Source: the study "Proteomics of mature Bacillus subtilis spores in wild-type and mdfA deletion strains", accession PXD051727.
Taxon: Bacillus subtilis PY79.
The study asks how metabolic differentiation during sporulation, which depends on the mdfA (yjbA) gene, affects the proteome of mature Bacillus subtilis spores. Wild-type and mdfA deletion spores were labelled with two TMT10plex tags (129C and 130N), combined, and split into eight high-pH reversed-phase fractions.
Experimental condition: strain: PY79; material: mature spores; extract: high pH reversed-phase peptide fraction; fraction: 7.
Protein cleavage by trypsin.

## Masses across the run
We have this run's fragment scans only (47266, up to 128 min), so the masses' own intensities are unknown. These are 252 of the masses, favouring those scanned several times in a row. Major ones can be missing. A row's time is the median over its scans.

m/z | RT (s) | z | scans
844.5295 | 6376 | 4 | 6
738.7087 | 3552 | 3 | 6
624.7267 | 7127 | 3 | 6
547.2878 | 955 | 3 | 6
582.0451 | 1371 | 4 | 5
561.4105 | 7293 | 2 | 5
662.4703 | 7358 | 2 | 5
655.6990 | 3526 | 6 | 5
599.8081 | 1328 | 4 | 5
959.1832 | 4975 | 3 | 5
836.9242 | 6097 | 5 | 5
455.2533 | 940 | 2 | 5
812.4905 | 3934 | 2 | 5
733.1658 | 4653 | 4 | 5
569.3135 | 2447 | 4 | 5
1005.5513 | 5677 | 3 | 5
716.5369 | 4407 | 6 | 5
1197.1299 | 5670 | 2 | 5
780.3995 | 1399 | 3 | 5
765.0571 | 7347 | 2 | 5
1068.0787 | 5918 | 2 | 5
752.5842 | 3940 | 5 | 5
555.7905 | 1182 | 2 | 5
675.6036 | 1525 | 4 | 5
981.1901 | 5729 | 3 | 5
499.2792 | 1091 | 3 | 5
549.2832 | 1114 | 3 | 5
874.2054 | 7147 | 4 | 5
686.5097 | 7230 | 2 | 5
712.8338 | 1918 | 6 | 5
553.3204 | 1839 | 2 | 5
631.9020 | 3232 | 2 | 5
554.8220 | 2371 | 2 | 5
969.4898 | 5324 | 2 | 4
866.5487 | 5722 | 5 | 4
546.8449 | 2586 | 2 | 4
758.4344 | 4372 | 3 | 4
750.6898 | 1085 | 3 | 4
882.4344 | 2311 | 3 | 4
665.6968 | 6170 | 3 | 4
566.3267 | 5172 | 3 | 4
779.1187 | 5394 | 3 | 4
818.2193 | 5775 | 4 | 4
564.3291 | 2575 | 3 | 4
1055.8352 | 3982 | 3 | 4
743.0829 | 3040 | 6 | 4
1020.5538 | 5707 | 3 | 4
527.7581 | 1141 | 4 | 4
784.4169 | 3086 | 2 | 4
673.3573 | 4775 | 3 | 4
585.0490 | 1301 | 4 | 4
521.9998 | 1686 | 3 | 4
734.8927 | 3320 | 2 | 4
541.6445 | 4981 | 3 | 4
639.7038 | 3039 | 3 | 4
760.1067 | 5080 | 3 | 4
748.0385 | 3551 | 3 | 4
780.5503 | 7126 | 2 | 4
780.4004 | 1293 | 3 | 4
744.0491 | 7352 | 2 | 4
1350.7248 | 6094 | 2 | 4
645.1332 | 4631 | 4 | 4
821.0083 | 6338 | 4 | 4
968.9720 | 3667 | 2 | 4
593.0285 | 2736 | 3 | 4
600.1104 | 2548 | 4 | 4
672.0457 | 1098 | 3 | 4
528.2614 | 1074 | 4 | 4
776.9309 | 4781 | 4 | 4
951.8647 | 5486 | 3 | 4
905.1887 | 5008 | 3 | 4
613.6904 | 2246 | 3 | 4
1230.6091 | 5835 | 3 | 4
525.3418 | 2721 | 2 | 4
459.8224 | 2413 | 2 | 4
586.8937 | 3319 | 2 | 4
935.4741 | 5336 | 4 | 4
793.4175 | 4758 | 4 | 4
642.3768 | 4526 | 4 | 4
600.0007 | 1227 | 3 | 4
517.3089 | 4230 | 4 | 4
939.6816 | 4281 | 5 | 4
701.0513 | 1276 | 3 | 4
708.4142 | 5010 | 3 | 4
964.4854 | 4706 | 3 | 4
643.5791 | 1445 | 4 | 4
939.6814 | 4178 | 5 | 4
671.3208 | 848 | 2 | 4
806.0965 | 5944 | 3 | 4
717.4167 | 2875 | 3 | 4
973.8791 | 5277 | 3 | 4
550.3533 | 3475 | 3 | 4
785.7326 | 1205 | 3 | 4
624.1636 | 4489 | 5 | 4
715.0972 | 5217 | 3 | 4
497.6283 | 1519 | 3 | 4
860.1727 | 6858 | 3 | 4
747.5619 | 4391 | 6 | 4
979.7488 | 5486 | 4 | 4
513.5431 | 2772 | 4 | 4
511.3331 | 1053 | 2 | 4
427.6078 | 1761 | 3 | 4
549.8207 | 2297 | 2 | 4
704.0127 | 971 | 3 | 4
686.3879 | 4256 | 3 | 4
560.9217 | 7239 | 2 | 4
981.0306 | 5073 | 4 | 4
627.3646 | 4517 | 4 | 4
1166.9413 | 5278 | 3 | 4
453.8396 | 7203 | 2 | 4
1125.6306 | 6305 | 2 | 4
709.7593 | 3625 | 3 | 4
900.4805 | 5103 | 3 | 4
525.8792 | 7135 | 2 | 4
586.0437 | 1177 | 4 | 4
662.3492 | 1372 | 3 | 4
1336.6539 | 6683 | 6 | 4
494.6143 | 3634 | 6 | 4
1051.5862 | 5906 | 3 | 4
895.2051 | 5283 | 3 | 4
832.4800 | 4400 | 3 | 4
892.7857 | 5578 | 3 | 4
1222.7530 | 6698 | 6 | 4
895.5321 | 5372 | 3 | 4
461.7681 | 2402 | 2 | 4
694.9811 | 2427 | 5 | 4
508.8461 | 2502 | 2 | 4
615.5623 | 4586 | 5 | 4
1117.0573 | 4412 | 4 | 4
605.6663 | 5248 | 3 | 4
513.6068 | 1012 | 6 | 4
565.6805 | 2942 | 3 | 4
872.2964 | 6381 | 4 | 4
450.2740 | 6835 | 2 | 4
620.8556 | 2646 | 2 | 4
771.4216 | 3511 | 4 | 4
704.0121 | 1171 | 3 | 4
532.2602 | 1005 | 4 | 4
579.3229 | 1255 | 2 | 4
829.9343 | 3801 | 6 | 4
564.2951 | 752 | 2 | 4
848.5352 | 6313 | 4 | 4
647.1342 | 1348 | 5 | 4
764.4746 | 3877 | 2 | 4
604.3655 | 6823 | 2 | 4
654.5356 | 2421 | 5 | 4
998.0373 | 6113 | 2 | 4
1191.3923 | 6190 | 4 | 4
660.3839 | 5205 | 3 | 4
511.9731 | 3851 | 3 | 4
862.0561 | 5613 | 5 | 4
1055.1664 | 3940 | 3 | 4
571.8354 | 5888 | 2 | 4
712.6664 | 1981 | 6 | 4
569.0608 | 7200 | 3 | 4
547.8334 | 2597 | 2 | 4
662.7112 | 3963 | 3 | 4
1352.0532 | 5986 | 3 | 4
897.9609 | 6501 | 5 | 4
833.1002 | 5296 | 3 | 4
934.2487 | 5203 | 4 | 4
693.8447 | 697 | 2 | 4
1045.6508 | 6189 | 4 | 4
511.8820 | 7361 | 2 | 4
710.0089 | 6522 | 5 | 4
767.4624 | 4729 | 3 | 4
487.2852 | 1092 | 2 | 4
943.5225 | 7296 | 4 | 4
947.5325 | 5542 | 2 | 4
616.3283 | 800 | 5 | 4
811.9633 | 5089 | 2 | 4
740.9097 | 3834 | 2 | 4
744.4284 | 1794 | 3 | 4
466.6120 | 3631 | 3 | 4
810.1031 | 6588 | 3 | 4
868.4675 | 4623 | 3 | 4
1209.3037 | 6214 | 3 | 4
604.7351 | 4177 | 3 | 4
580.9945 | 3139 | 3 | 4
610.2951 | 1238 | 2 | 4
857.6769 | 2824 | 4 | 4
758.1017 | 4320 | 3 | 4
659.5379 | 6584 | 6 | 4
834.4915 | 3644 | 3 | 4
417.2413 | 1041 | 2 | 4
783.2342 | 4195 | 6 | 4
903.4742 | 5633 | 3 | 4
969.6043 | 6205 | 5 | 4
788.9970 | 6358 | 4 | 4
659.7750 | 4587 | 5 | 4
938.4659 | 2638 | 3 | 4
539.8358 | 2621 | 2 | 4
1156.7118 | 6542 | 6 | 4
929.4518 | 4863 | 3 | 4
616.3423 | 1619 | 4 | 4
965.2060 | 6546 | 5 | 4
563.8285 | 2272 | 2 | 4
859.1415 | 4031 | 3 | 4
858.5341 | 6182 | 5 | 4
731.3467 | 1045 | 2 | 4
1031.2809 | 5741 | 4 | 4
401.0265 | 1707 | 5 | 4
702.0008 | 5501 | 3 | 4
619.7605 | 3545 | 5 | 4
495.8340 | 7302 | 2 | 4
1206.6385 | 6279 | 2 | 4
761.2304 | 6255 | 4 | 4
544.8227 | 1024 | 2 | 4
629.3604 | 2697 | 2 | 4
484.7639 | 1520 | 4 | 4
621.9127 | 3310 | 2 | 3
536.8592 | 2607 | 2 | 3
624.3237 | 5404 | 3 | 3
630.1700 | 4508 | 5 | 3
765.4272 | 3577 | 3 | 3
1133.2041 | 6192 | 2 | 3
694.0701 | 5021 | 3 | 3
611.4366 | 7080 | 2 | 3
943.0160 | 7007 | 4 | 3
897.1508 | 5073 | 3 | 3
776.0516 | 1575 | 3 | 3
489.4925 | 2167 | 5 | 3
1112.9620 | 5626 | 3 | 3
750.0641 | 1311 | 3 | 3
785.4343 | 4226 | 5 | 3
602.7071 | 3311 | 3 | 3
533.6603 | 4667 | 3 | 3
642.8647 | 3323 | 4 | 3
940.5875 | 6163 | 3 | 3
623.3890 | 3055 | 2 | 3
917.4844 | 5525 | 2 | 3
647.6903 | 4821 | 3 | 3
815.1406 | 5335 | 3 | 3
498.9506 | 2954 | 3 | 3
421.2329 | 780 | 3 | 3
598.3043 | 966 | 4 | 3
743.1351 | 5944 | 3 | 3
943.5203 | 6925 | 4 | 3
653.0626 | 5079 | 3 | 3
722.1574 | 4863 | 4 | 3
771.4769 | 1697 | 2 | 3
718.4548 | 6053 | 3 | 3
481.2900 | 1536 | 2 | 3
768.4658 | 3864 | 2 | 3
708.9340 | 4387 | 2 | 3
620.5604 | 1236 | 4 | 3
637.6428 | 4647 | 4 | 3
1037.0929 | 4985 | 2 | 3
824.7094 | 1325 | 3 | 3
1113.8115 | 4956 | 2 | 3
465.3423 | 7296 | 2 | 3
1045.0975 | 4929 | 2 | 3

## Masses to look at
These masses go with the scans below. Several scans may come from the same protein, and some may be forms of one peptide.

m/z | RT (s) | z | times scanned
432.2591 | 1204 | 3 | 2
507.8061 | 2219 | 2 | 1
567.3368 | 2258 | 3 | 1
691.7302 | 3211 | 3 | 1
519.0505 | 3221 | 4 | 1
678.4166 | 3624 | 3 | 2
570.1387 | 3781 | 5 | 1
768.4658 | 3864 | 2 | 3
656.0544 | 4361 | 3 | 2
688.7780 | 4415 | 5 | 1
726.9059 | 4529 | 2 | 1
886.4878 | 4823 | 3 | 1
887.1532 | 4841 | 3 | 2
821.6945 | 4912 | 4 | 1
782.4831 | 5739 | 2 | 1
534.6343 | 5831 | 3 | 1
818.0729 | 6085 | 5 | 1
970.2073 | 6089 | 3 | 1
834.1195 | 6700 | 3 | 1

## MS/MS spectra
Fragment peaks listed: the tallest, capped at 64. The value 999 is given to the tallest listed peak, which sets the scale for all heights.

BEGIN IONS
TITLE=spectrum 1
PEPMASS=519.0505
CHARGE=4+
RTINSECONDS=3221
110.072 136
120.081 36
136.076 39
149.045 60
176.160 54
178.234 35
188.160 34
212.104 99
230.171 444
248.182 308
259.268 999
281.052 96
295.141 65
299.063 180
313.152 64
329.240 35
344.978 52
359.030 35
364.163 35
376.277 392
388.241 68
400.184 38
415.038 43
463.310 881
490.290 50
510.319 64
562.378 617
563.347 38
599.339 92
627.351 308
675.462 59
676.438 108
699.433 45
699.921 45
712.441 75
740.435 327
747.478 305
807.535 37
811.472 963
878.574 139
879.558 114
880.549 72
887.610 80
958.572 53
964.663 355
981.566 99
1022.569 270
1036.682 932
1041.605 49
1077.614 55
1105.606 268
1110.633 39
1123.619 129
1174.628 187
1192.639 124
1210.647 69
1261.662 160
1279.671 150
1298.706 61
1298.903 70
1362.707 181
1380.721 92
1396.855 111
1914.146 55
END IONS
What each peak is: 376.277 = y1 +K[+229.1629] | 463.310 = y2 +S | 562.378 = y3 +V | 675.462 = y4 +I | 490.290 = b2 +[+229.1629]-M[+15.9949]I | 627.351 = b3 +H | 740.435 = b4 +L | 811.472 = b5 +A | 1022.569 = b7 +PN | 1123.619 = b8 +T | 1210.647 = b9 +S | 676.438 = b4-CH4SO | 747.478 = b5-CH4SO | 958.572 = b7-CH4SO | 1105.606 = b8-H2O | 1192.639 = b9-H2O | 1279.671 = b10-H2O | 1380.721 = b11-H2O | 712.441 = a4 | 212.104 = int. PN | 295.141 = int. PNT-H2O | 313.152 = int. PNT | 400.184 = int. PNTS | 110.072 = Imm-H | 230.171 = intact tag
Proposed sequence: [+229.1629]-M[+15.9949]IHLAPNTSSTIVSK[+229.1629]
Confidence in the match: 99%
From: Iron-sulfur cluster assembly protein SufB (sufB, O32162)

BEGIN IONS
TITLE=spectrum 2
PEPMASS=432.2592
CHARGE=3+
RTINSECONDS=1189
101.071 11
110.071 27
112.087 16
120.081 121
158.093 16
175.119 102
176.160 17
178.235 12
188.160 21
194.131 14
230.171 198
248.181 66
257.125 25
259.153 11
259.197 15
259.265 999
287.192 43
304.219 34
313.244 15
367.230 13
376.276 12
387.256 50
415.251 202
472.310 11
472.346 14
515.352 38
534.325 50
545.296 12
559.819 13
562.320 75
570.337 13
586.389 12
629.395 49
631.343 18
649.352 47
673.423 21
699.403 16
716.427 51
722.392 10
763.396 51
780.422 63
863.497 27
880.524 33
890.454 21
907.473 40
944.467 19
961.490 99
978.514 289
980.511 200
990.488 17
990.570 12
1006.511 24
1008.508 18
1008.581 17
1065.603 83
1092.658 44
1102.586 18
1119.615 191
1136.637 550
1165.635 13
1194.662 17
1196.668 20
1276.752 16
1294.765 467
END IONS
What each peak is: 175.119 = y1 +R | 367.230 = y4++ +SNK[+229.1629] | 880.524 = y5 +F | 1008.581 = y6 +Q | 287.192 = b1 +[+229.1629]-G | 415.251 = b2 +Q | 562.320 = b3 +F | 649.352 = b4 +S | 763.396 = b5 +N | 158.093 = y1-NH3 | 515.352 = y2-NH3 | 629.395 = y3-NH3 | 716.427 = y4-NH3 | 863.497 = y5-NH3 | 990.570 = y6-H2O | 545.296 = b3-NH3 | 631.343 = b4-H2O | 259.197 = a1 | 387.256 = a2 | 534.325 = a3 | 1294.765 = p | 101.071 = Imm-Q | 112.087 = Imm-R-NH3 | 120.081 = Imm-F | 230.171 = intact tag
Proposed sequence: [+229.1629]-GQFSNK[+229.1629]R
Confidence in the match: 99%
From: 5-deoxy-glucuronate isomerase (iolB, P42413)

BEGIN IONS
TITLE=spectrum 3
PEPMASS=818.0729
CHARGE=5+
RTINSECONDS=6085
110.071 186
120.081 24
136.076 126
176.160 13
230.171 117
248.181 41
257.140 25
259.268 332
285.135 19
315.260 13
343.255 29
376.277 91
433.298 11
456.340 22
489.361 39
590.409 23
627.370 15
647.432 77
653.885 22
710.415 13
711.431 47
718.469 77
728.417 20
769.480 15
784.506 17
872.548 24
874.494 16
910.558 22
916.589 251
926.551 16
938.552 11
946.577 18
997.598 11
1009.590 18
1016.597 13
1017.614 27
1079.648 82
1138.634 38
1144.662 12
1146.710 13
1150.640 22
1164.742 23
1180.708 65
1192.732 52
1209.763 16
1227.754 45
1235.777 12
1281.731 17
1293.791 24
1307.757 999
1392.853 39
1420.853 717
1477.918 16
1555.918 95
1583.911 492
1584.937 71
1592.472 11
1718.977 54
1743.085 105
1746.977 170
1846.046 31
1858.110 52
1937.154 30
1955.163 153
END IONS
What each peak is: 376.277 = y1 +K[+229.1629] | 489.361 = y2 +L | 590.409 = y3 +T | 647.432 = y4 +G | 718.469 = y5 +A | 946.577 = y7 +EV | 1017.614 = y8 +A | 1227.754 = y10 +PL | 1743.085 = y13 +GK[+229.1629]T | 1858.110 = y14 +D | 1955.163 = y15 +P | 343.255 = b1 +[+229.1629]-L | 916.589 = b4 +K[+229.1629]TD | 1079.648 = b5 +Y | 1192.732 = b6 +I | 1307.757 = b7 +D | 1420.853 = b8 +L | 1583.911 = b9 +Y | 1746.977 = b10 +Y | 1846.046 = b11 +V | 1937.154 = y15-H2O | 315.260 = a1 | 1164.742 = a6 | 1392.853 = a8 | 1555.918 = a9 | 1718.977 = a10 | 257.140 = int. HF-CO | 285.135 = int. HF | 627.370 = int. PDGK[+229.1629] | 728.417 = int. PDGK[+229.1629]T | 110.071 = Imm-H | 120.081 = Imm-F | 136.076 = Imm-Y | 230.171 = intact tag
Proposed sequence: [+229.1629]-LK[+229.1629]TDYIDLYYVHFPDGK[+229.1629]TPLAEVAGTLK[+229.1629] picked at isotope +2
Confidence in the match: 99%
From: Uncharacterized oxidoreductase YccK (yccK, P46905)

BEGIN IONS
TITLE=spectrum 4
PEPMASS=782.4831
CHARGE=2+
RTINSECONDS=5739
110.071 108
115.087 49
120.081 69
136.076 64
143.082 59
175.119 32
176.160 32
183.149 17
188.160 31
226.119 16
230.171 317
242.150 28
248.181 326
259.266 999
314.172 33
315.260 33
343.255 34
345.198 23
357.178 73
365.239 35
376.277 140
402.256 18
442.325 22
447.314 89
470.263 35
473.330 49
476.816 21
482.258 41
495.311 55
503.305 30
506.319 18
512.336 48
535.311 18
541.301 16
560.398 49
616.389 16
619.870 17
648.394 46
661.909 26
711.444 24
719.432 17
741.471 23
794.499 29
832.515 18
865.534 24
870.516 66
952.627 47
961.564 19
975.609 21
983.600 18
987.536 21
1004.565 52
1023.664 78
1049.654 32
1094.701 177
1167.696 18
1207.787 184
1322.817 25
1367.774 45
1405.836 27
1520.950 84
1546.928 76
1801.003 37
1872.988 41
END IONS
What each peak is: 376.277 = y1 +K[+229.1629] | 447.314 = y2 +A | 560.398 = y3 +I | 402.256 = b2 +[+229.1629]-AT | 473.330 = a3 | 230.171 = intact tag
Proposed sequence: [+229.1629]-ATVLM[+15.9949]SRIAK[+229.1629]
Confidence in the match: 45%
From: Plipastatin synthase subunit D (ppsD, P94459), if the peptide is right

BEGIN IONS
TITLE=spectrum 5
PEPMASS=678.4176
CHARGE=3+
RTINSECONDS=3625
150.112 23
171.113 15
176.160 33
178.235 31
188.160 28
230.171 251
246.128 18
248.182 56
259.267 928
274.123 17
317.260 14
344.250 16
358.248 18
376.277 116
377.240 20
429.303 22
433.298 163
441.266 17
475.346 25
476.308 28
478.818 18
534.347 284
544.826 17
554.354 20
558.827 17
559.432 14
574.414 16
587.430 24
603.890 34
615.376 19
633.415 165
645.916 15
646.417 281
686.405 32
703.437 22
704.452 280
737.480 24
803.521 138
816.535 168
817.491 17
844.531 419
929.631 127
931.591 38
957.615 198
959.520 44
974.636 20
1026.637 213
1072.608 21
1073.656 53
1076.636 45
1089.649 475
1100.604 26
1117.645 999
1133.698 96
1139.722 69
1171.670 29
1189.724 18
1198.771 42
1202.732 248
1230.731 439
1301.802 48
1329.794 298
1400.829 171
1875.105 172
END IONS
What each peak is: 376.277 = y1 +K[+229.1629] | 433.298 = y2 +G | 534.347 = y3 +T | 633.415 = y4 +V | 704.452 = y5 +A | 803.521 = y6 +V | 1076.636 = y8 +C[+57.0215]I | 1189.724 = y9 +I | 587.430 = b1 +[+229.1629]-K[+229.1629] | 358.248 = b2++ +Q | 844.531 = b3 +E | 957.615 = b4 +I | 1117.645 = b5 +C[+57.0215] | 1230.731 = b6 +I | 1329.794 = b7 +V | 1400.829 = b8 +A | 559.432 = a1 | 816.535 = a3 | 1089.649 = a5 | 1202.732 = a6 | 1301.802 = a7 | 171.113 = int. VA | 246.128 = int. IC[+57.0215]-CO | 274.123 = int. IC[+57.0215] | 230.171 = intact tag
Proposed sequence: [+229.1629]-K[+229.1629]QEIC[+57.0215]IVAVTGK[+229.1629]
Confidence in the match: 99%
From: 5-deoxy-glucuronate isomerase (iolB, P42413)

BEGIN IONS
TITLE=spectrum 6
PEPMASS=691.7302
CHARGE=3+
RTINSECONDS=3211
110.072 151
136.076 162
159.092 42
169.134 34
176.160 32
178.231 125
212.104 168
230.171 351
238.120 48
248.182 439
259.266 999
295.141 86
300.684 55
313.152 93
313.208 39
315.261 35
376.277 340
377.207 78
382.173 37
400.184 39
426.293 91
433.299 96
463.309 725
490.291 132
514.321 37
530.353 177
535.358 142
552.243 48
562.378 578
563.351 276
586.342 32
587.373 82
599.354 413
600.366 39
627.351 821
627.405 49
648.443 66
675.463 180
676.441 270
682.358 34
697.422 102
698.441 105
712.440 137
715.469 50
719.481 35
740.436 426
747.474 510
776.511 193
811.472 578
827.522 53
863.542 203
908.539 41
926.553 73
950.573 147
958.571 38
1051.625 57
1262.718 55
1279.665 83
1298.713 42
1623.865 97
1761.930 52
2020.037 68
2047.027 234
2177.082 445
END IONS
The same neutral mass as scan 1, in a different charge state and at about the same time. Recurring here: scan 1's b2, b3, b4, b5, y1, y2, y3 and y4.
What each peak is: 376.277 = y1 +K[+229.1629] | 463.309 = y2 +S | 562.378 = y3 +V | 675.463 = y4 +I | 776.511 = y5 +T | 863.542 = y6 +S | 950.573 = y7 +S | 1051.625 = y8 +T | 1262.718 = y10 +PN | 377.207 = b1 +[+229.1629]-M[+15.9949] | 490.291 = b2 +I | 627.351 = b3 +H | 740.436 = b4 +L | 811.472 = b5 +A | 426.293 = b2-CH4SO | 563.351 = b3-CH4SO | 676.441 = b4-CH4SO | 747.474 = b5-CH4SO | 958.571 = b7-CH4SO | 1279.665 = b10-H2O | 599.354 = a3 | 712.440 = a4 | 212.104 = int. PN | 295.141 = int. PNT-H2O | 313.152 = int. PNT | 400.184 = int. PNTS | 110.072 = Imm-H | 230.171 = intact tag
Proposed sequence: [+229.1629]-M[+15.9949]IHLAPNTSSTIVSK[+229.1629]
Confidence in the match: 99%
From: Iron-sulfur cluster assembly protein SufB (sufB, O32162)

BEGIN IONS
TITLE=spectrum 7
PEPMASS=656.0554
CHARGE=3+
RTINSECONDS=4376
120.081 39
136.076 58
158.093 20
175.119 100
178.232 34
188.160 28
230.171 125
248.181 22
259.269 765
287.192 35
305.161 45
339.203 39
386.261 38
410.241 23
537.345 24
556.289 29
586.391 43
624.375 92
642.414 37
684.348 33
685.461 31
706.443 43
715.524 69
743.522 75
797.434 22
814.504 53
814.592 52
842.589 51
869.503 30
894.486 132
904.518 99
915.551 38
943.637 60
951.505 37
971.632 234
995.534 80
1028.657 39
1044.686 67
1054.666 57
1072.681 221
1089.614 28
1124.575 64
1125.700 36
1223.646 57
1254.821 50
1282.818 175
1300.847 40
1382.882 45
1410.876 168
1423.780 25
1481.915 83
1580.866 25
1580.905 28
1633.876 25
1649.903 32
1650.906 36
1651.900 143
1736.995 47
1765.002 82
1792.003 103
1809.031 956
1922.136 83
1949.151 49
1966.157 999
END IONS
What each peak is: 175.119 = y1 +R | 556.289 = y4 +AYF | 684.348 = y5 +Q | 797.434 = y6 +L | 894.486 = y7 +P | 995.534 = y8 +T | 1124.575 = y9 +E | 1223.646 = y10 +V | 1580.905 = y11 +K[+229.1629] | 287.192 = b1 +[+229.1629]-G | 386.261 = b2 +V | 743.522 = b3 +K[+229.1629] | 842.589 = b4 +V | 971.632 = b5 +E | 1072.681 = b6 +T | 1282.818 = b8 +PL | 1410.876 = b9 +Q | 1481.915 = b10 +A | 158.093 = y1-NH3 | 305.161 = y2-NH3 | 1054.666 = b6-H2O | 715.524 = a3 | 814.592 = a4 | 943.637 = a5 | 1044.686 = a6 | 1254.821 = a8 | 1382.882 = a9 | 1966.157 = p | 339.203 = int. PLQ | 410.241 = int. PLQA | 120.081 = Imm-F | 136.076 = Imm-Y | 230.171 = intact tag
Proposed sequence: [+229.1629]-GVK[+229.1629]VETPLQAYFR
Confidence in the match: 99%
From: Iron-sulfur cluster assembly protein SufB (sufB, O32162)

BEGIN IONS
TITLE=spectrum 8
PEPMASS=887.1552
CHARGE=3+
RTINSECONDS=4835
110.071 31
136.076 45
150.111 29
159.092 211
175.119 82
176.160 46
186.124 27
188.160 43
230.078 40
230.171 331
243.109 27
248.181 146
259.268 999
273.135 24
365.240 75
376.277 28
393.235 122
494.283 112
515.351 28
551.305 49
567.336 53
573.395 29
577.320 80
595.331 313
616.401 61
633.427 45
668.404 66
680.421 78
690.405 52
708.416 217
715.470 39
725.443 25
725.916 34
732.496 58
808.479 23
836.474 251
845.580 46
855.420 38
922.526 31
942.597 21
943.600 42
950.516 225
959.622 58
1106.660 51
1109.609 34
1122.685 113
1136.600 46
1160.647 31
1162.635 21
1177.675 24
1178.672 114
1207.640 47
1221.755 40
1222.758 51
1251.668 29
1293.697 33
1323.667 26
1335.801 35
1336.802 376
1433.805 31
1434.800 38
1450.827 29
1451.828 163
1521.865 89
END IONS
What each peak is: 175.119 = y1 +R | 633.427 = y3 +TK[+229.1629] | 732.496 = y4 +V | 845.580 = y5 +L | 959.622 = y6 +N | 1122.685 = y7 +Y | 1221.755 = y8 +V | 1335.801 = y9 +N | 668.404 = y9++ | 1450.827 = y10 +N[+0.9840] | 725.916 = y10++ | 1521.865 = y11 +A | 393.235 = b1 +[+229.1629]-Y | 494.283 = b2 +T | 595.331 = b3 +T | 708.416 = b4 +I | 836.474 = b5 +Q | 950.516 = b6 +N | 1136.600 = b7 +W | 1207.640 = b8 +A | 515.351 = y2-NH3 | 616.401 = y3-NH3 | 715.470 = y4-NH3 | 942.597 = y6-NH3 | 1433.805 = y10-NH3 | 577.320 = b3-H2O | 690.405 = b4-H2O | 365.240 = a1 | 567.336 = a3 | 680.421 = a4 | 808.479 = a5 | 922.526 = a6 | 230.078 = int. N[+0.9840]N | 243.109 = int. QN | 136.076 = Imm-Y | 159.092 = Imm-W | 230.171 = intact tag | 943.600 = y6-NH3 isotope | 1222.758 = y8 isotope | 1336.802 = y9 isotope | 1434.800 = y10-NH3 isotope | 1451.828 = y10 isotope
Proposed sequence: [+229.1629]-YTTIQNWAN[+0.9840]NVYNLVTK[+229.1629]R picked at isotope +2
Confidence in the match: 90%
From: Iron-sulfur cluster assembly protein SufB (sufB, O32162)

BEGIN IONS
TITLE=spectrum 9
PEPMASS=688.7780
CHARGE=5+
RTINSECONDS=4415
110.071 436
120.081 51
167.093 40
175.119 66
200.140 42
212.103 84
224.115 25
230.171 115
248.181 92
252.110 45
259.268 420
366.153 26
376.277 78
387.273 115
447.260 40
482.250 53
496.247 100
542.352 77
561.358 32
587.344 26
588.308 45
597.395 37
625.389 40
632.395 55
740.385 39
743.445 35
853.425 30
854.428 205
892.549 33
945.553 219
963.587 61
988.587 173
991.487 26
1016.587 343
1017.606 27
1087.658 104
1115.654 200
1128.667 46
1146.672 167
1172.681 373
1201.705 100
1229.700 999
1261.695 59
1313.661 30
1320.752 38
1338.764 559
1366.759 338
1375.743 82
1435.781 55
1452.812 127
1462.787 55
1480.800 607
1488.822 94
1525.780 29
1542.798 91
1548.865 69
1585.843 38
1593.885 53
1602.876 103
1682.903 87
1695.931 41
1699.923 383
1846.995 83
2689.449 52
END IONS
What each peak is: 175.119 = y1 +R | 387.273 = y3 +LV | 1146.672 = y8 | 1261.695 = y9 +D | 1375.743 = y10 +N | 1488.822 = y11 +L | 1602.876 = y12 +N | 1699.923 = y13 +P | 1846.995 = y14 +F | 945.553 = b7 | 1016.587 = b8 +A | 1115.654 = b9 +V | 1172.681 = b10 +G | 1229.700 = b11 +G | 1366.759 = b12 +H | 1480.800 = b13 +N | 1593.885 = b14 +L | 1128.667 = y8-H2O | 1585.843 = y12-NH3 | 1682.903 = y13-NH3 | 743.445 = b5-NH3 | 1462.787 = b13-H2O | 988.587 = a8 | 1087.658 = a9 | 1201.705 = a11 | 1338.764 = a12 | 1452.812 = a13 | 212.103 = int. PN | 224.115 = int. HN-CO | 252.110 = int. HN | 366.153 = int. GGHN | 110.071 = Imm-H | 120.081 = Imm-F | 230.171 = intact tag
Proposed sequence: [+229.1629]-RIGFGANAVGGHNLFPNLNDETGK[+229.1629]DLVR
Confidence in the match: 99%
From: Uncharacterized oxidoreductase YccK (yccK, P46905)
Probably mixed in: [+229.1629]-FYEANHIAFLANAK[+229.1629], charge 3, m/z 689.72; its peaks: 376.277 = y1 | 561.358 = y3 | 632.395 = y4 | 740.385 = b4 | 854.428 = b5 | 892.549 = y6 | 963.587 = y7 | 991.487 = b6

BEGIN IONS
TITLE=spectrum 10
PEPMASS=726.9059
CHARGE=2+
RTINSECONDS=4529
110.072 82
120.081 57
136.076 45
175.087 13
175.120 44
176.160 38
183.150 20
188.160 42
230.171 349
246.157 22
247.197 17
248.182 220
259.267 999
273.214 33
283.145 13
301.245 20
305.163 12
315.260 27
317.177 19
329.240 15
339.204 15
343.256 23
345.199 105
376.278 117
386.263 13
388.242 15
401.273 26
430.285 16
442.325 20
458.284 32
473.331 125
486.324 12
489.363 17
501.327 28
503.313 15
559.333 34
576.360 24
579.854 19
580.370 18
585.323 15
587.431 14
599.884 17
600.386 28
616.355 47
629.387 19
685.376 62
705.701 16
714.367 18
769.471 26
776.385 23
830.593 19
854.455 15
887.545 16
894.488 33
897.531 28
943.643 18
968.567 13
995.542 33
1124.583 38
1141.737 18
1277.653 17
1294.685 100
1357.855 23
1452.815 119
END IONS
Against scan 7, the neutral mass is about 513.35 Da lighter. The peaks in common include scan 7's y1, y7, y8 and y9. Shifted by that mass: scan 7's b4 to 329.240 (b1 here), b5 to 458.284 (b2 here), b6 to 559.333 (b3 here), b8 to 769.471 (b5 here), b9 to 897.531 (b6 here).
What each peak is: 175.120 = y1 +R | 894.488 = y7 | 995.542 = y8 +T | 1124.583 = y9 +E | 329.240 = b1 +[+229.1629]-V | 458.284 = b2 +E | 559.333 = b3 +T | 769.471 = b5 +PL | 897.531 = b6 +Q | 968.567 = b7 +A | 305.163 = y2-NH3 | 301.245 = a1 | 430.285 = a2 | 1452.815 = p | 120.081 = Imm-F | 136.076 = Imm-Y | 230.171 = intact tag
Proposed sequence: [+229.1629]-VETPLQAYFR
Confidence in the match: 90%
From: Iron-sulfur cluster assembly protein SufB (sufB, O32162)

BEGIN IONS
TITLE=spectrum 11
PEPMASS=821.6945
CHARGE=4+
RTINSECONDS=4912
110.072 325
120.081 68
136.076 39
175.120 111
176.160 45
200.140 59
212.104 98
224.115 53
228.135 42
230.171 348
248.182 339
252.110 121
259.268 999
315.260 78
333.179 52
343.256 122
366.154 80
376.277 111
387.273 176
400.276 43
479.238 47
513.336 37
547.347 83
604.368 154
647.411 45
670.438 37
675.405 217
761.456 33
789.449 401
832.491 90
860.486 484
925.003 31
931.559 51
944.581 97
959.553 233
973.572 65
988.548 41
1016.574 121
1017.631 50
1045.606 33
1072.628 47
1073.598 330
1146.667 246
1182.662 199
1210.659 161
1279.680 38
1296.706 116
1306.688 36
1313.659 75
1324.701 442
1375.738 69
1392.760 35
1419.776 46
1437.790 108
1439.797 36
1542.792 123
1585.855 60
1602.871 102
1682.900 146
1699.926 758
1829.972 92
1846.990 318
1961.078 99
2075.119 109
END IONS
Against scan 9, the neutral mass is about 156.10 Da lighter. The peaks in common include scan 9's y1, y3, y8, y10, y12, y13 and y14. Shifted by that mass: scan 9's b7 to 789.449 (b6 here), b8 to 860.486 (b7 here), b9 to 959.553 (b8 here), b10 to 1016.574 (b9 here), b11 to 1073.598 (b10 here).
What each peak is: 175.120 = y1 +R | 387.273 = y3 +LV | 1017.631 = y7 | 1146.667 = y8 +E | 1375.738 = y10 +ND | 1602.871 = y12 +NL | 1699.926 = y13 +P | 1846.990 = y14 +F | 343.256 = b1 +[+229.1629]-I | 400.276 = b2 +G | 547.347 = b3 +F | 604.368 = b4 +G | 675.405 = b5 +A | 789.449 = b6 +N | 860.486 = b7 +A | 959.553 = b8 +V | 1016.574 = b9 +G | 1073.598 = b10 +G | 1210.659 = b11 +H | 1324.701 = b12 +N | 1437.790 = b13 +L | 1585.855 = y12-NH3 | 1682.900 = y13-NH3 | 1829.972 = y14-NH3 | 1306.688 = b12-H2O | 1419.776 = b13-H2O | 315.260 = a1 | 647.411 = a5 | 761.456 = a6 | 832.491 = a7 | 931.559 = a8 | 1045.606 = a10 | 1182.662 = a11 | 1296.706 = a12 | 200.140 = int. NL-CO | 212.104 = int. PN | 224.115 = int. HN-CO | 228.135 = int. NL | 252.110 = int. HN | 366.154 = int. GGHN | 110.072 = Imm-H | 120.081 = Imm-F | 230.171 = intact tag
Proposed sequence: [+229.1629]-IGFGANAVGGHNLFPNLNDETGK[+229.1629]DLVR
Confidence in the match: 99%
From: Uncharacterized oxidoreductase YccK (yccK, P46905)

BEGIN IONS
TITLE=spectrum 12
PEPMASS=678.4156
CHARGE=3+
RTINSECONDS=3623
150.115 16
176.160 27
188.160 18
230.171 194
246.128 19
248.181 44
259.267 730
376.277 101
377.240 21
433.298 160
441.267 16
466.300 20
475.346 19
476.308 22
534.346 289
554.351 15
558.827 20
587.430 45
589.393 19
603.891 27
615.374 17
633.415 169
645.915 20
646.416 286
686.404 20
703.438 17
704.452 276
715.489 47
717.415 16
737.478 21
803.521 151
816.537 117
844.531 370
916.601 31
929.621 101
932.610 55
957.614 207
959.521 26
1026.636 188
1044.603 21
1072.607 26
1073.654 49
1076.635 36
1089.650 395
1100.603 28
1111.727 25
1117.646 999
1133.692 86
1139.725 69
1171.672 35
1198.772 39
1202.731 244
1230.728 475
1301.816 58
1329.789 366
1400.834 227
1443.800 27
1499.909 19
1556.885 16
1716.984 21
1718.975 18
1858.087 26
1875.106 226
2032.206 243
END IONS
Same precursor as scan 5 and at about the same time. Recurring here: scan 5's b8, y1, y2, y3, y4, y5, y6 and y8.
What each peak is: 376.277 = y1 +K[+229.1629] | 433.298 = y2 +G | 534.346 = y3 +T | 633.415 = y4 +V | 704.452 = y5 +A | 803.521 = y6 +V | 916.601 = y7 +I | 1076.635 = y8 +C[+57.0215] | 587.430 = b1 +[+229.1629]-K[+229.1629] | 715.489 = b2 +Q | 844.531 = b3 +E | 957.614 = b4 +I | 1117.646 = b5 +C[+57.0215] | 1230.728 = b6 +I | 1329.789 = b7 +V | 1400.834 = b8 +A | 1499.909 = b9 +V | 816.537 = a3 | 929.621 = a4 | 1089.650 = a5 | 1202.731 = a6 | 230.171 = intact tag
Proposed sequence: [+229.1629]-K[+229.1629]QEIC[+57.0215]IVAVTGK[+229.1629]
Confidence in the match: 99%
From: 5-deoxy-glucuronate isomerase (iolB, P42413)

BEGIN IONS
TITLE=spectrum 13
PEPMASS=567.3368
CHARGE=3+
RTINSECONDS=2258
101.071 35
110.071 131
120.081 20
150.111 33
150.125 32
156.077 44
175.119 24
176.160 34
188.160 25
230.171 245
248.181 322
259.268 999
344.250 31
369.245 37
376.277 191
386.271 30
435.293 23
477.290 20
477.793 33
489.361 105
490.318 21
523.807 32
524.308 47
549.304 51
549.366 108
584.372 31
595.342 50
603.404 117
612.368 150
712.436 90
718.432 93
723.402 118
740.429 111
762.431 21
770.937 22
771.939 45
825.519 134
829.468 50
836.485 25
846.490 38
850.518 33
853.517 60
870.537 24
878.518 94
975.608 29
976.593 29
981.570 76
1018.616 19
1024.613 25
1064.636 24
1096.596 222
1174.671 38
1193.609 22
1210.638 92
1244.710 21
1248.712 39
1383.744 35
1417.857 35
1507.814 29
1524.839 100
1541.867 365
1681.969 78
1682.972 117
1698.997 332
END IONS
What each peak is: 376.277 = y1 +K[+229.1629] | 489.361 = y2 +L | 603.404 = y3 +N | 718.432 = y4 +D | 846.490 = y5 +Q | 386.271 = b1 +[+229.1629]-R | 612.368 = b3 +PE | 740.429 = b4 +Q | 853.517 = b5 +L | 981.570 = b6 +Q | 1096.596 = b7 +D | 1210.638 = b8 +N | 829.468 = y5-NH3 | 595.342 = b3-NH3 | 723.402 = b4-NH3 | 836.485 = b5-NH3 | 1193.609 = b8-NH3 | 584.372 = a3 | 712.436 = a4 | 825.519 = a5 | 1698.997 = p | 101.071 = Imm-Q | 230.171 = intact tag
Proposed sequence: [+229.1629]-RPEQLQDNLK[+229.1629] picked at isotope +1
Confidence in the match: 99%
From: Uncharacterized oxidoreductase YccK (yccK, P46905)

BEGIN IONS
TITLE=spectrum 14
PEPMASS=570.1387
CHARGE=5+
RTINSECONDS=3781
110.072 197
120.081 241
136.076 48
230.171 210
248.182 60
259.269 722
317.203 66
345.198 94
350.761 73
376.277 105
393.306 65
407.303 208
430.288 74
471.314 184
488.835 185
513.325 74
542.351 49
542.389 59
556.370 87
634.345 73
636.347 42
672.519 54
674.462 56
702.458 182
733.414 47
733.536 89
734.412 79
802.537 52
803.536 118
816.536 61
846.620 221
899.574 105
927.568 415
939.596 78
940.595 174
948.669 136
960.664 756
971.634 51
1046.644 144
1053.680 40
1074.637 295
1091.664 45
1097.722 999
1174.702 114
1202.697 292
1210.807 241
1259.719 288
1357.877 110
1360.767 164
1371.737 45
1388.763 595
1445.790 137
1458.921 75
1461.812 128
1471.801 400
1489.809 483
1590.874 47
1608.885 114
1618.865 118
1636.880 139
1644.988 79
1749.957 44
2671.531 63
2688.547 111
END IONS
What each peak is: 376.277 = y1 +K[+229.1629] | 733.536 = y2 +K[+229.1629] | 846.620 = y3 +L | 960.664 = y4 +N | 1097.722 = y5 +H | 1210.807 = y6 +I | 1357.877 = y7 +F | 1458.921 = y8 +T | 1644.988 = y10 +GE | 345.198 = b1 +[+229.1629]-D | 702.458 = b2 +K[+229.1629] | 927.568 = b4 +PQ | 1074.637 = b5 +F | 1202.697 = b6 +Q | 1259.719 = b7 +G | 1388.763 = b8 +E | 1489.809 = b9 +T | 1636.880 = b10 +F | 1749.957 = b11 +I | 1371.737 = b8-NH3 | 1471.801 = b9-H2O | 1618.865 = b10-H2O | 317.203 = a1 | 674.462 = a2 | 899.574 = a4 | 1046.644 = a5 | 1174.702 = a6 | 1360.767 = a8 | 1461.812 = a9 | 1608.885 = a10 | 110.072 = Imm-H | 120.081 = Imm-F | 230.171 = intact tag
Proposed sequence: [+229.1629]-DK[+229.1629]PQFQGETFIHNLK[+229.1629]K[+229.1629]
Confidence in the match: 99%
From: Uncharacterized oxidoreductase YccK (yccK, P46905)

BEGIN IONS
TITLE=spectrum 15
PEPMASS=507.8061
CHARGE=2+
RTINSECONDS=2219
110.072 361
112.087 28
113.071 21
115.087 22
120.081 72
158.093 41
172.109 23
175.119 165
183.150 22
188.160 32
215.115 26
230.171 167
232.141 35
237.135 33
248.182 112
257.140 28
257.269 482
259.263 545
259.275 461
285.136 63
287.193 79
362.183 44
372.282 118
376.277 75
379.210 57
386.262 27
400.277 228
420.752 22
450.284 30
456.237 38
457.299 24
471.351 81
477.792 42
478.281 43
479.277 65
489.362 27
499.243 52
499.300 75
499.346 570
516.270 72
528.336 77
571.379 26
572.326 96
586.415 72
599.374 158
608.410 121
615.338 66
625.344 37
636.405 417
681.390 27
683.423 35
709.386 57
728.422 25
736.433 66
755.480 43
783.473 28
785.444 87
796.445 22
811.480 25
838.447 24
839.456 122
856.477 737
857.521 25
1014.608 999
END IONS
What each peak is: 175.119 = y1 +R | 232.141 = y2 +G | 379.210 = y3 +F | 516.270 = y4 +H | 615.338 = y5 +V | 728.422 = y6 +I | 287.193 = b1 +[+229.1629]-G | 400.277 = b2 +I | 499.346 = b3 +V | 636.405 = b4 +H | 783.473 = b5 +F | 420.752 = b6++ +G | 158.093 = y1-NH3 | 215.115 = y2-NH3 | 362.183 = y3-NH3 | 499.243 = y4-NH3 | 372.282 = a2 | 471.351 = a3 | 608.410 = a4 | 755.480 = a5 | 1014.608 = p | 110.072 = Imm-H | 112.087 = Imm-R-NH3 | 120.081 = Imm-F | 230.171 = intact tag
Proposed sequence: [+229.1629]-GIVHFGR
Confidence in the match: 99%
From: Iron-sulfur cluster assembly protein SufB (sufB, O32162)

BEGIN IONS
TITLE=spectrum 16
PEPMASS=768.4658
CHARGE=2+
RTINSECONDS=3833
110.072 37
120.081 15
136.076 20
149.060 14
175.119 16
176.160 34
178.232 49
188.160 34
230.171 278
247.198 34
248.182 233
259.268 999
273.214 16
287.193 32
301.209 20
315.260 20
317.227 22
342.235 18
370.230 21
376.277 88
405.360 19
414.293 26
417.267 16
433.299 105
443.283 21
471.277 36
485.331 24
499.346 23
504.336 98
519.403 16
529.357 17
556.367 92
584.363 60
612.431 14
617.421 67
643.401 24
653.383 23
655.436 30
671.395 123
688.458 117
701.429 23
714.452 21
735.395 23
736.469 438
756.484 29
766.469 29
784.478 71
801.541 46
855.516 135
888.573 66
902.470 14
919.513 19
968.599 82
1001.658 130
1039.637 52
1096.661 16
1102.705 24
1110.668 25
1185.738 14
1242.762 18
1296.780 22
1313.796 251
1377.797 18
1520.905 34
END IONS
What each peak is: 376.277 = y1 +K[+229.1629] | 433.299 = y2 +G | 504.336 = y3 +A | 617.421 = y4 +L | 688.458 = y5 +A | 801.541 = y6 +I | 888.573 = y7 +S | 1001.658 = y8 +L | 1102.705 = y9 +T | 287.193 = b1 +[+229.1629]-G | 735.395 = b5 | 919.513 = b7 +IA | 1185.738 = y10-CH4SO | 370.230 = b2-CH4SO | 471.277 = b3-CH4SO | 584.363 = b4-CH4SO | 671.395 = b5-CH4SO | 784.478 = b6-CH4SO | 855.516 = b7-CH4SO | 968.599 = b8-CH4SO | 1039.637 = b9-CH4SO | 1096.661 = b10-CH4SO | 736.469 = p-CH4SO++ | 230.171 = intact tag
Proposed sequence: [+229.1629]-GM[+15.9949]TLSIALAGK[+229.1629]
Confidence in the match: 99%
From: Iron-sulfur cluster assembly protein SufB (sufB, O32162)

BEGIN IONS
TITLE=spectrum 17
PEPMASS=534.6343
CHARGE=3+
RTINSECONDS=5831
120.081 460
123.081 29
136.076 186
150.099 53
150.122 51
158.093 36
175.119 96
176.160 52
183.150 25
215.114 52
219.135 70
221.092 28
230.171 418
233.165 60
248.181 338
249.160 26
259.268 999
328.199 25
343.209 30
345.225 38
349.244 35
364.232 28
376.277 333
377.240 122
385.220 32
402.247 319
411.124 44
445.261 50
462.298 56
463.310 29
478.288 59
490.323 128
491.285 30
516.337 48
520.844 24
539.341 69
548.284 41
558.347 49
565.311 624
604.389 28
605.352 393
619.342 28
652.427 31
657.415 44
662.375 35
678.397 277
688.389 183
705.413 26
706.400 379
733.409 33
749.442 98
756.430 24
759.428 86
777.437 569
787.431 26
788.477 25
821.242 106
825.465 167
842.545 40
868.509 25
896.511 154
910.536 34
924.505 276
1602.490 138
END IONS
What each peak is: 175.119 = y1 +R | 345.225 = y3 +LG | 402.247 = y4 +G | 565.311 = y5 +Y | 678.397 = y6 +I | 825.465 = y7 +F | 377.240 = b1 +[+229.1629]-F | 490.323 = b2 +I | 605.352 = b3 +D | 706.400 = b4 +T | 777.437 = b5 +A | 924.505 = b6 +F | 158.093 = y1-NH3 | 215.114 = y2-NH3 | 328.199 = y3-NH3 | 385.220 = y4-NH3 | 548.284 = y5-NH3 | 688.389 = b4-H2O | 759.428 = b5-H2O | 349.244 = a1 | 749.442 = a5 | 896.511 = a6 | 221.092 = int. YG | 120.081 = Imm-F | 136.076 = Imm-Y | 230.171 = intact tag
Proposed sequence: [+229.1629]-FIDTAFIYGLGR
Confidence in the match: 99%
From: Uncharacterized oxidoreductase YccK (yccK, P46905)

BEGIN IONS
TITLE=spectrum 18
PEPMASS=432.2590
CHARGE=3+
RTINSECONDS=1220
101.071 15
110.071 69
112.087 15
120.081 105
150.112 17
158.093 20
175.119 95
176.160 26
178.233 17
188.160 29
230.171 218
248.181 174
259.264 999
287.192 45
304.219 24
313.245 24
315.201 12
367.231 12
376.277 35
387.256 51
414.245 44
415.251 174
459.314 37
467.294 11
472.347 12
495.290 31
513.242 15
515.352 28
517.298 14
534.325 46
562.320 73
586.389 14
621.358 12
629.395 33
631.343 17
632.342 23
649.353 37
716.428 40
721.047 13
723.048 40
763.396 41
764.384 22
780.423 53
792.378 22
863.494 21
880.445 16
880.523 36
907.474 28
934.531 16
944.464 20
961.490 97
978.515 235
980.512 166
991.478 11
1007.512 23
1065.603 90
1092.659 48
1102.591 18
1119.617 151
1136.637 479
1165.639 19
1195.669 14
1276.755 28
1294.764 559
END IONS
Same precursor as scan 2. Recurring here: that scan's b1, b2, b3, b4, b5, y1, y4++ and y5.
What each peak is: 175.119 = y1 +R | 367.231 = y4++ +SNK[+229.1629] | 880.523 = y5 +F | 287.192 = b1 +[+229.1629]-G | 415.251 = b2 +Q | 562.320 = b3 +F | 649.353 = b4 +S | 763.396 = b5 +N | 158.093 = y1-NH3 | 515.352 = y2-NH3 | 629.395 = y3-NH3 | 315.201 = y3-NH3++ | 716.428 = y4-NH3 | 863.494 = y5-NH3 | 631.343 = b4-H2O | 387.256 = a2 | 534.325 = a3 | 621.358 = a4 | 1294.764 = p | 101.071 = Imm-Q | 112.087 = Imm-R-NH3 | 120.081 = Imm-F | 230.171 = intact tag
Proposed sequence: [+229.1629]-GQFSNK[+229.1629]R
Confidence in the match: 99%
From: 5-deoxy-glucuronate isomerase (iolB, P42413)

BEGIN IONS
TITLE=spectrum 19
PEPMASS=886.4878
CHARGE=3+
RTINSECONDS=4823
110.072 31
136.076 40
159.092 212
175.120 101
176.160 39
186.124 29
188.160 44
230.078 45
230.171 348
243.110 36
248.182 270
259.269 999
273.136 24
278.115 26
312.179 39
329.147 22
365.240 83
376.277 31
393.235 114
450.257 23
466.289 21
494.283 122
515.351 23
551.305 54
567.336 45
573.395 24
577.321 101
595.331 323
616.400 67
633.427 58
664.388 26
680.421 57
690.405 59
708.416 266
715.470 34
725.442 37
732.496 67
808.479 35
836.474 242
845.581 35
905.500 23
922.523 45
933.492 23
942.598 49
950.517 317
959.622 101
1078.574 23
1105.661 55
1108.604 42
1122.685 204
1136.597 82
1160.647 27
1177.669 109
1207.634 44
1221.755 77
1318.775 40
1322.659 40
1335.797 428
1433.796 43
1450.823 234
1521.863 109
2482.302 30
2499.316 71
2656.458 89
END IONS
What each peak is: 175.120 = y1 +R | 633.427 = y3 +TK[+229.1629] | 732.496 = y4 +V | 845.581 = y5 +L | 959.622 = y6 +N | 1122.685 = y7 +Y | 1221.755 = y8 +V | 1335.797 = y9 +N | 1450.823 = y10 +N[+0.9840] | 1521.863 = y11 +A | 393.235 = b1 +[+229.1629]-Y | 494.283 = b2 +T | 595.331 = b3 +T | 708.416 = b4 +I | 836.474 = b5 +Q | 950.517 = b6 +N | 1136.597 = b7 +W | 1207.634 = b8 +A | 1322.659 = b9 +N[+0.9840] | 515.351 = y2-NH3 | 616.400 = y3-NH3 | 715.470 = y4-NH3 | 942.598 = y6-NH3 | 1105.661 = y7-NH3 | 1318.775 = y9-NH3 | 1433.796 = y10-NH3 | 577.321 = b3-H2O | 690.405 = b4-H2O | 933.492 = b6-NH3 | 365.240 = a1 | 466.289 = a2 | 567.336 = a3 | 680.421 = a4 | 808.479 = a5 | 922.523 = a6 | 1108.604 = a7 | 230.078 = int. N[+0.9840]N | 243.110 = int. QN | 278.115 = int. YN | 329.147 = int. N[+0.9840]NV | 136.076 = Imm-Y | 159.092 = Imm-W | 230.171 = intact tag
Proposed sequence: [+229.1629]-YTTIQNWAN[+0.9840]NVYNLVTK[+229.1629]R
Confidence in the match: 99%
From: Iron-sulfur cluster assembly protein SufB (sufB, O32162)

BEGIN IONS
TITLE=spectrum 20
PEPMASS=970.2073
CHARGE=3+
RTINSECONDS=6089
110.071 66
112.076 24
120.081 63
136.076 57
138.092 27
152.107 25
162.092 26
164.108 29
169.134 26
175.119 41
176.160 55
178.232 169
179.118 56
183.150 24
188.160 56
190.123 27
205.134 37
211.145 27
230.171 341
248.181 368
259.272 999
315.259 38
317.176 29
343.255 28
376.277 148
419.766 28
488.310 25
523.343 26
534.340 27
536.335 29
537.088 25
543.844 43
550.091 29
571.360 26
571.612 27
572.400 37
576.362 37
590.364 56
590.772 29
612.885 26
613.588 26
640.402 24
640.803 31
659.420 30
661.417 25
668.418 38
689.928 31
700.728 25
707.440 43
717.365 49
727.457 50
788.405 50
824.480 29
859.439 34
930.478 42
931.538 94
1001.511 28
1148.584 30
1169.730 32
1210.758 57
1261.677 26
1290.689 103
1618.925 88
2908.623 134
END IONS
What each peak is: 175.119 = y1 +R | 931.538 = y8 | 1290.689 = y11 +PFD | 824.480 = y12++ +K[+229.1629] | 717.365 = b4 | 788.405 = b5 +A | 859.439 = b6 +A | 930.478 = b7 +A | 1001.511 = b8 +A | 1148.584 = b9 +F | 1261.677 = b10 +I | 1618.925 = b11 +K[+229.1629] | 2908.623 = p | 120.081 = Imm-F | 230.171 = intact tag
Proposed sequence: [+229.1629]-TEQEAAAAFIK[+229.1629]PFDLSQAPLFR
Confidence in the match: 90%
From: Plipastatin synthase subunit D (ppsD, P94459) (or a close relative)

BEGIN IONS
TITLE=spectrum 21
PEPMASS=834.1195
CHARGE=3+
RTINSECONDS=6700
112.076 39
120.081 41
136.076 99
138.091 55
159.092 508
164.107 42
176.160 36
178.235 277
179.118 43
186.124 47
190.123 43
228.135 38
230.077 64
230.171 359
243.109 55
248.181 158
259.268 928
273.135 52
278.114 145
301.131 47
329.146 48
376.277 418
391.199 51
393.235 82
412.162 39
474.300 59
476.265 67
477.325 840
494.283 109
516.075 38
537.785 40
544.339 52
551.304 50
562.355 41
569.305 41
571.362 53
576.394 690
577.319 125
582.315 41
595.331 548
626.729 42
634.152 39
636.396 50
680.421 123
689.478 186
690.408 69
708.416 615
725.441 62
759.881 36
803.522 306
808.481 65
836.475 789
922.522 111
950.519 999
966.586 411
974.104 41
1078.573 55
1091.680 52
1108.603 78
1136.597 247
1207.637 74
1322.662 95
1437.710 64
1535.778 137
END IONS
Relative to scan 19, this peptide measures about 157.10 Da lighter. Shared peaks include scan 19's b1, b2, b3, b4, b5, b6, b7 and b8.
What each peak is: 376.277 = y1 +K[+229.1629] | 477.325 = y2 +T | 576.394 = y3 +V | 689.478 = y4 +L | 803.522 = y5 +N | 966.586 = y6 +Y | 393.235 = b1 +[+229.1629]-Y | 494.283 = b2 +T | 595.331 = b3 +T | 708.416 = b4 +I | 836.475 = b5 +Q | 950.519 = b6 +N | 1136.597 = b7 +W | 1207.637 = b8 +A | 577.319 = b3-H2O | 690.408 = b4-H2O | 680.421 = a4 | 808.481 = a5 | 922.522 = a6 | 1108.603 = a7 | 228.135 = int. NL | 243.109 = int. QN | 273.135 = int. NW-CO | 278.114 = int. YN | 301.131 = int. NW | 391.199 = int. YNL | 136.076 = Imm-Y | 159.092 = Imm-W | 230.171 = intact tag
Proposed sequence: [+229.1629]-YTTIQNWANNVYNLVTK[+229.1629]
Confidence in the match: 90%
From: Iron-sulfur cluster assembly protein SufB (sufB, O32162)

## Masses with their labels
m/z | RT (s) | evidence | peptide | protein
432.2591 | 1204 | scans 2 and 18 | [+229.1629]-GQFSNK[+229.1629]R | iolB
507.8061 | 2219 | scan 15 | [+229.1629]-GIVHFGR | sufB
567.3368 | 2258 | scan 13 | [+229.1629]-RPEQLQDNLK[+229.1629] picked at isotope +1 | yccK
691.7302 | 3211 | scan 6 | [+229.1629]-M[+15.9949]IHLAPNTSSTIVSK[+229.1629] | sufB
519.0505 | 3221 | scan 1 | [+229.1629]-M[+15.9949]IHLAPNTSSTIVSK[+229.1629] | sufB
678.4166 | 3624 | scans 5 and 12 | [+229.1629]-K[+229.1629]QEIC[+57.0215]IVAVTGK[+229.1629] | iolB
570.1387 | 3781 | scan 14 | [+229.1629]-DK[+229.1629]PQFQGETFIHNLK[+229.1629]K[+229.1629] | yccK
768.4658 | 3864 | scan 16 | [+229.1629]-GM[+15.9949]TLSIALAGK[+229.1629] | sufB
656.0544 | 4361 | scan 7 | [+229.1629]-GVK[+229.1629]VETPLQAYFR | sufB
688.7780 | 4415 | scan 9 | [+229.1629]-RIGFGANAVGGHNLFPNLNDETGK[+229.1629]DLVR | yccK
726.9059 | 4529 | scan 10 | [+229.1629]-VETPLQAYFR | sufB
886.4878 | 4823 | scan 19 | [+229.1629]-YTTIQNWAN[+0.9840]NVYNLVTK[+229.1629]R | sufB
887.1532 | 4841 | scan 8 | [+229.1629]-YTTIQNWAN[+0.9840]NVYNLVTK[+229.1629]R picked at isotope +2 | sufB
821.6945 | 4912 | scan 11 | [+229.1629]-IGFGANAVGGHNLFPNLNDETGK[+229.1629]DLVR | yccK
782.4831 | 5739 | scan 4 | [+229.1629]-ATVLM[+15.9949]SRIAK[+229.1629] (only a guess) | ppsD, if the peptide is right
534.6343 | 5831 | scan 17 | [+229.1629]-FIDTAFIYGLGR | yccK
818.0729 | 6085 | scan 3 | [+229.1629]-LK[+229.1629]TDYIDLYYVHFPDGK[+229.1629]TPLAEVAGTLK[+229.1629] picked at isotope +2 | yccK
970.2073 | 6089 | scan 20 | [+229.1629]-TEQEAAAAFIK[+229.1629]PFDLSQAPLFR | ppsD (or a close relative)
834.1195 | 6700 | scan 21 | [+229.1629]-YTTIQNWANNVYNLVTK[+229.1629] | sufB

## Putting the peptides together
- Scans 1, 6, 7, 8, 10, 15, 16, 19 and 21: 7 peptides of Iron-sulfur cluster assembly protein SufB (sufB, O32162). These scans cover residues 191-203, 258-275, 311-321, 331-345 and 358-364 of its 465 residues.
- Scans 2, 5, 12 and 18: 2 peptides of 5-deoxy-glucuronate isomerase (iolB, P42413). These scans cover residues 52-63 and 136-142 of its 271 residues.
- Scans 3, 9, 11, 13, 14 and 17: 6 peptides of Uncharacterized oxidoreductase YccK (yccK, P46905). These scans cover residues 16-43, 52-63, 116-143, 229-244 and 282-291 of its 310 residues.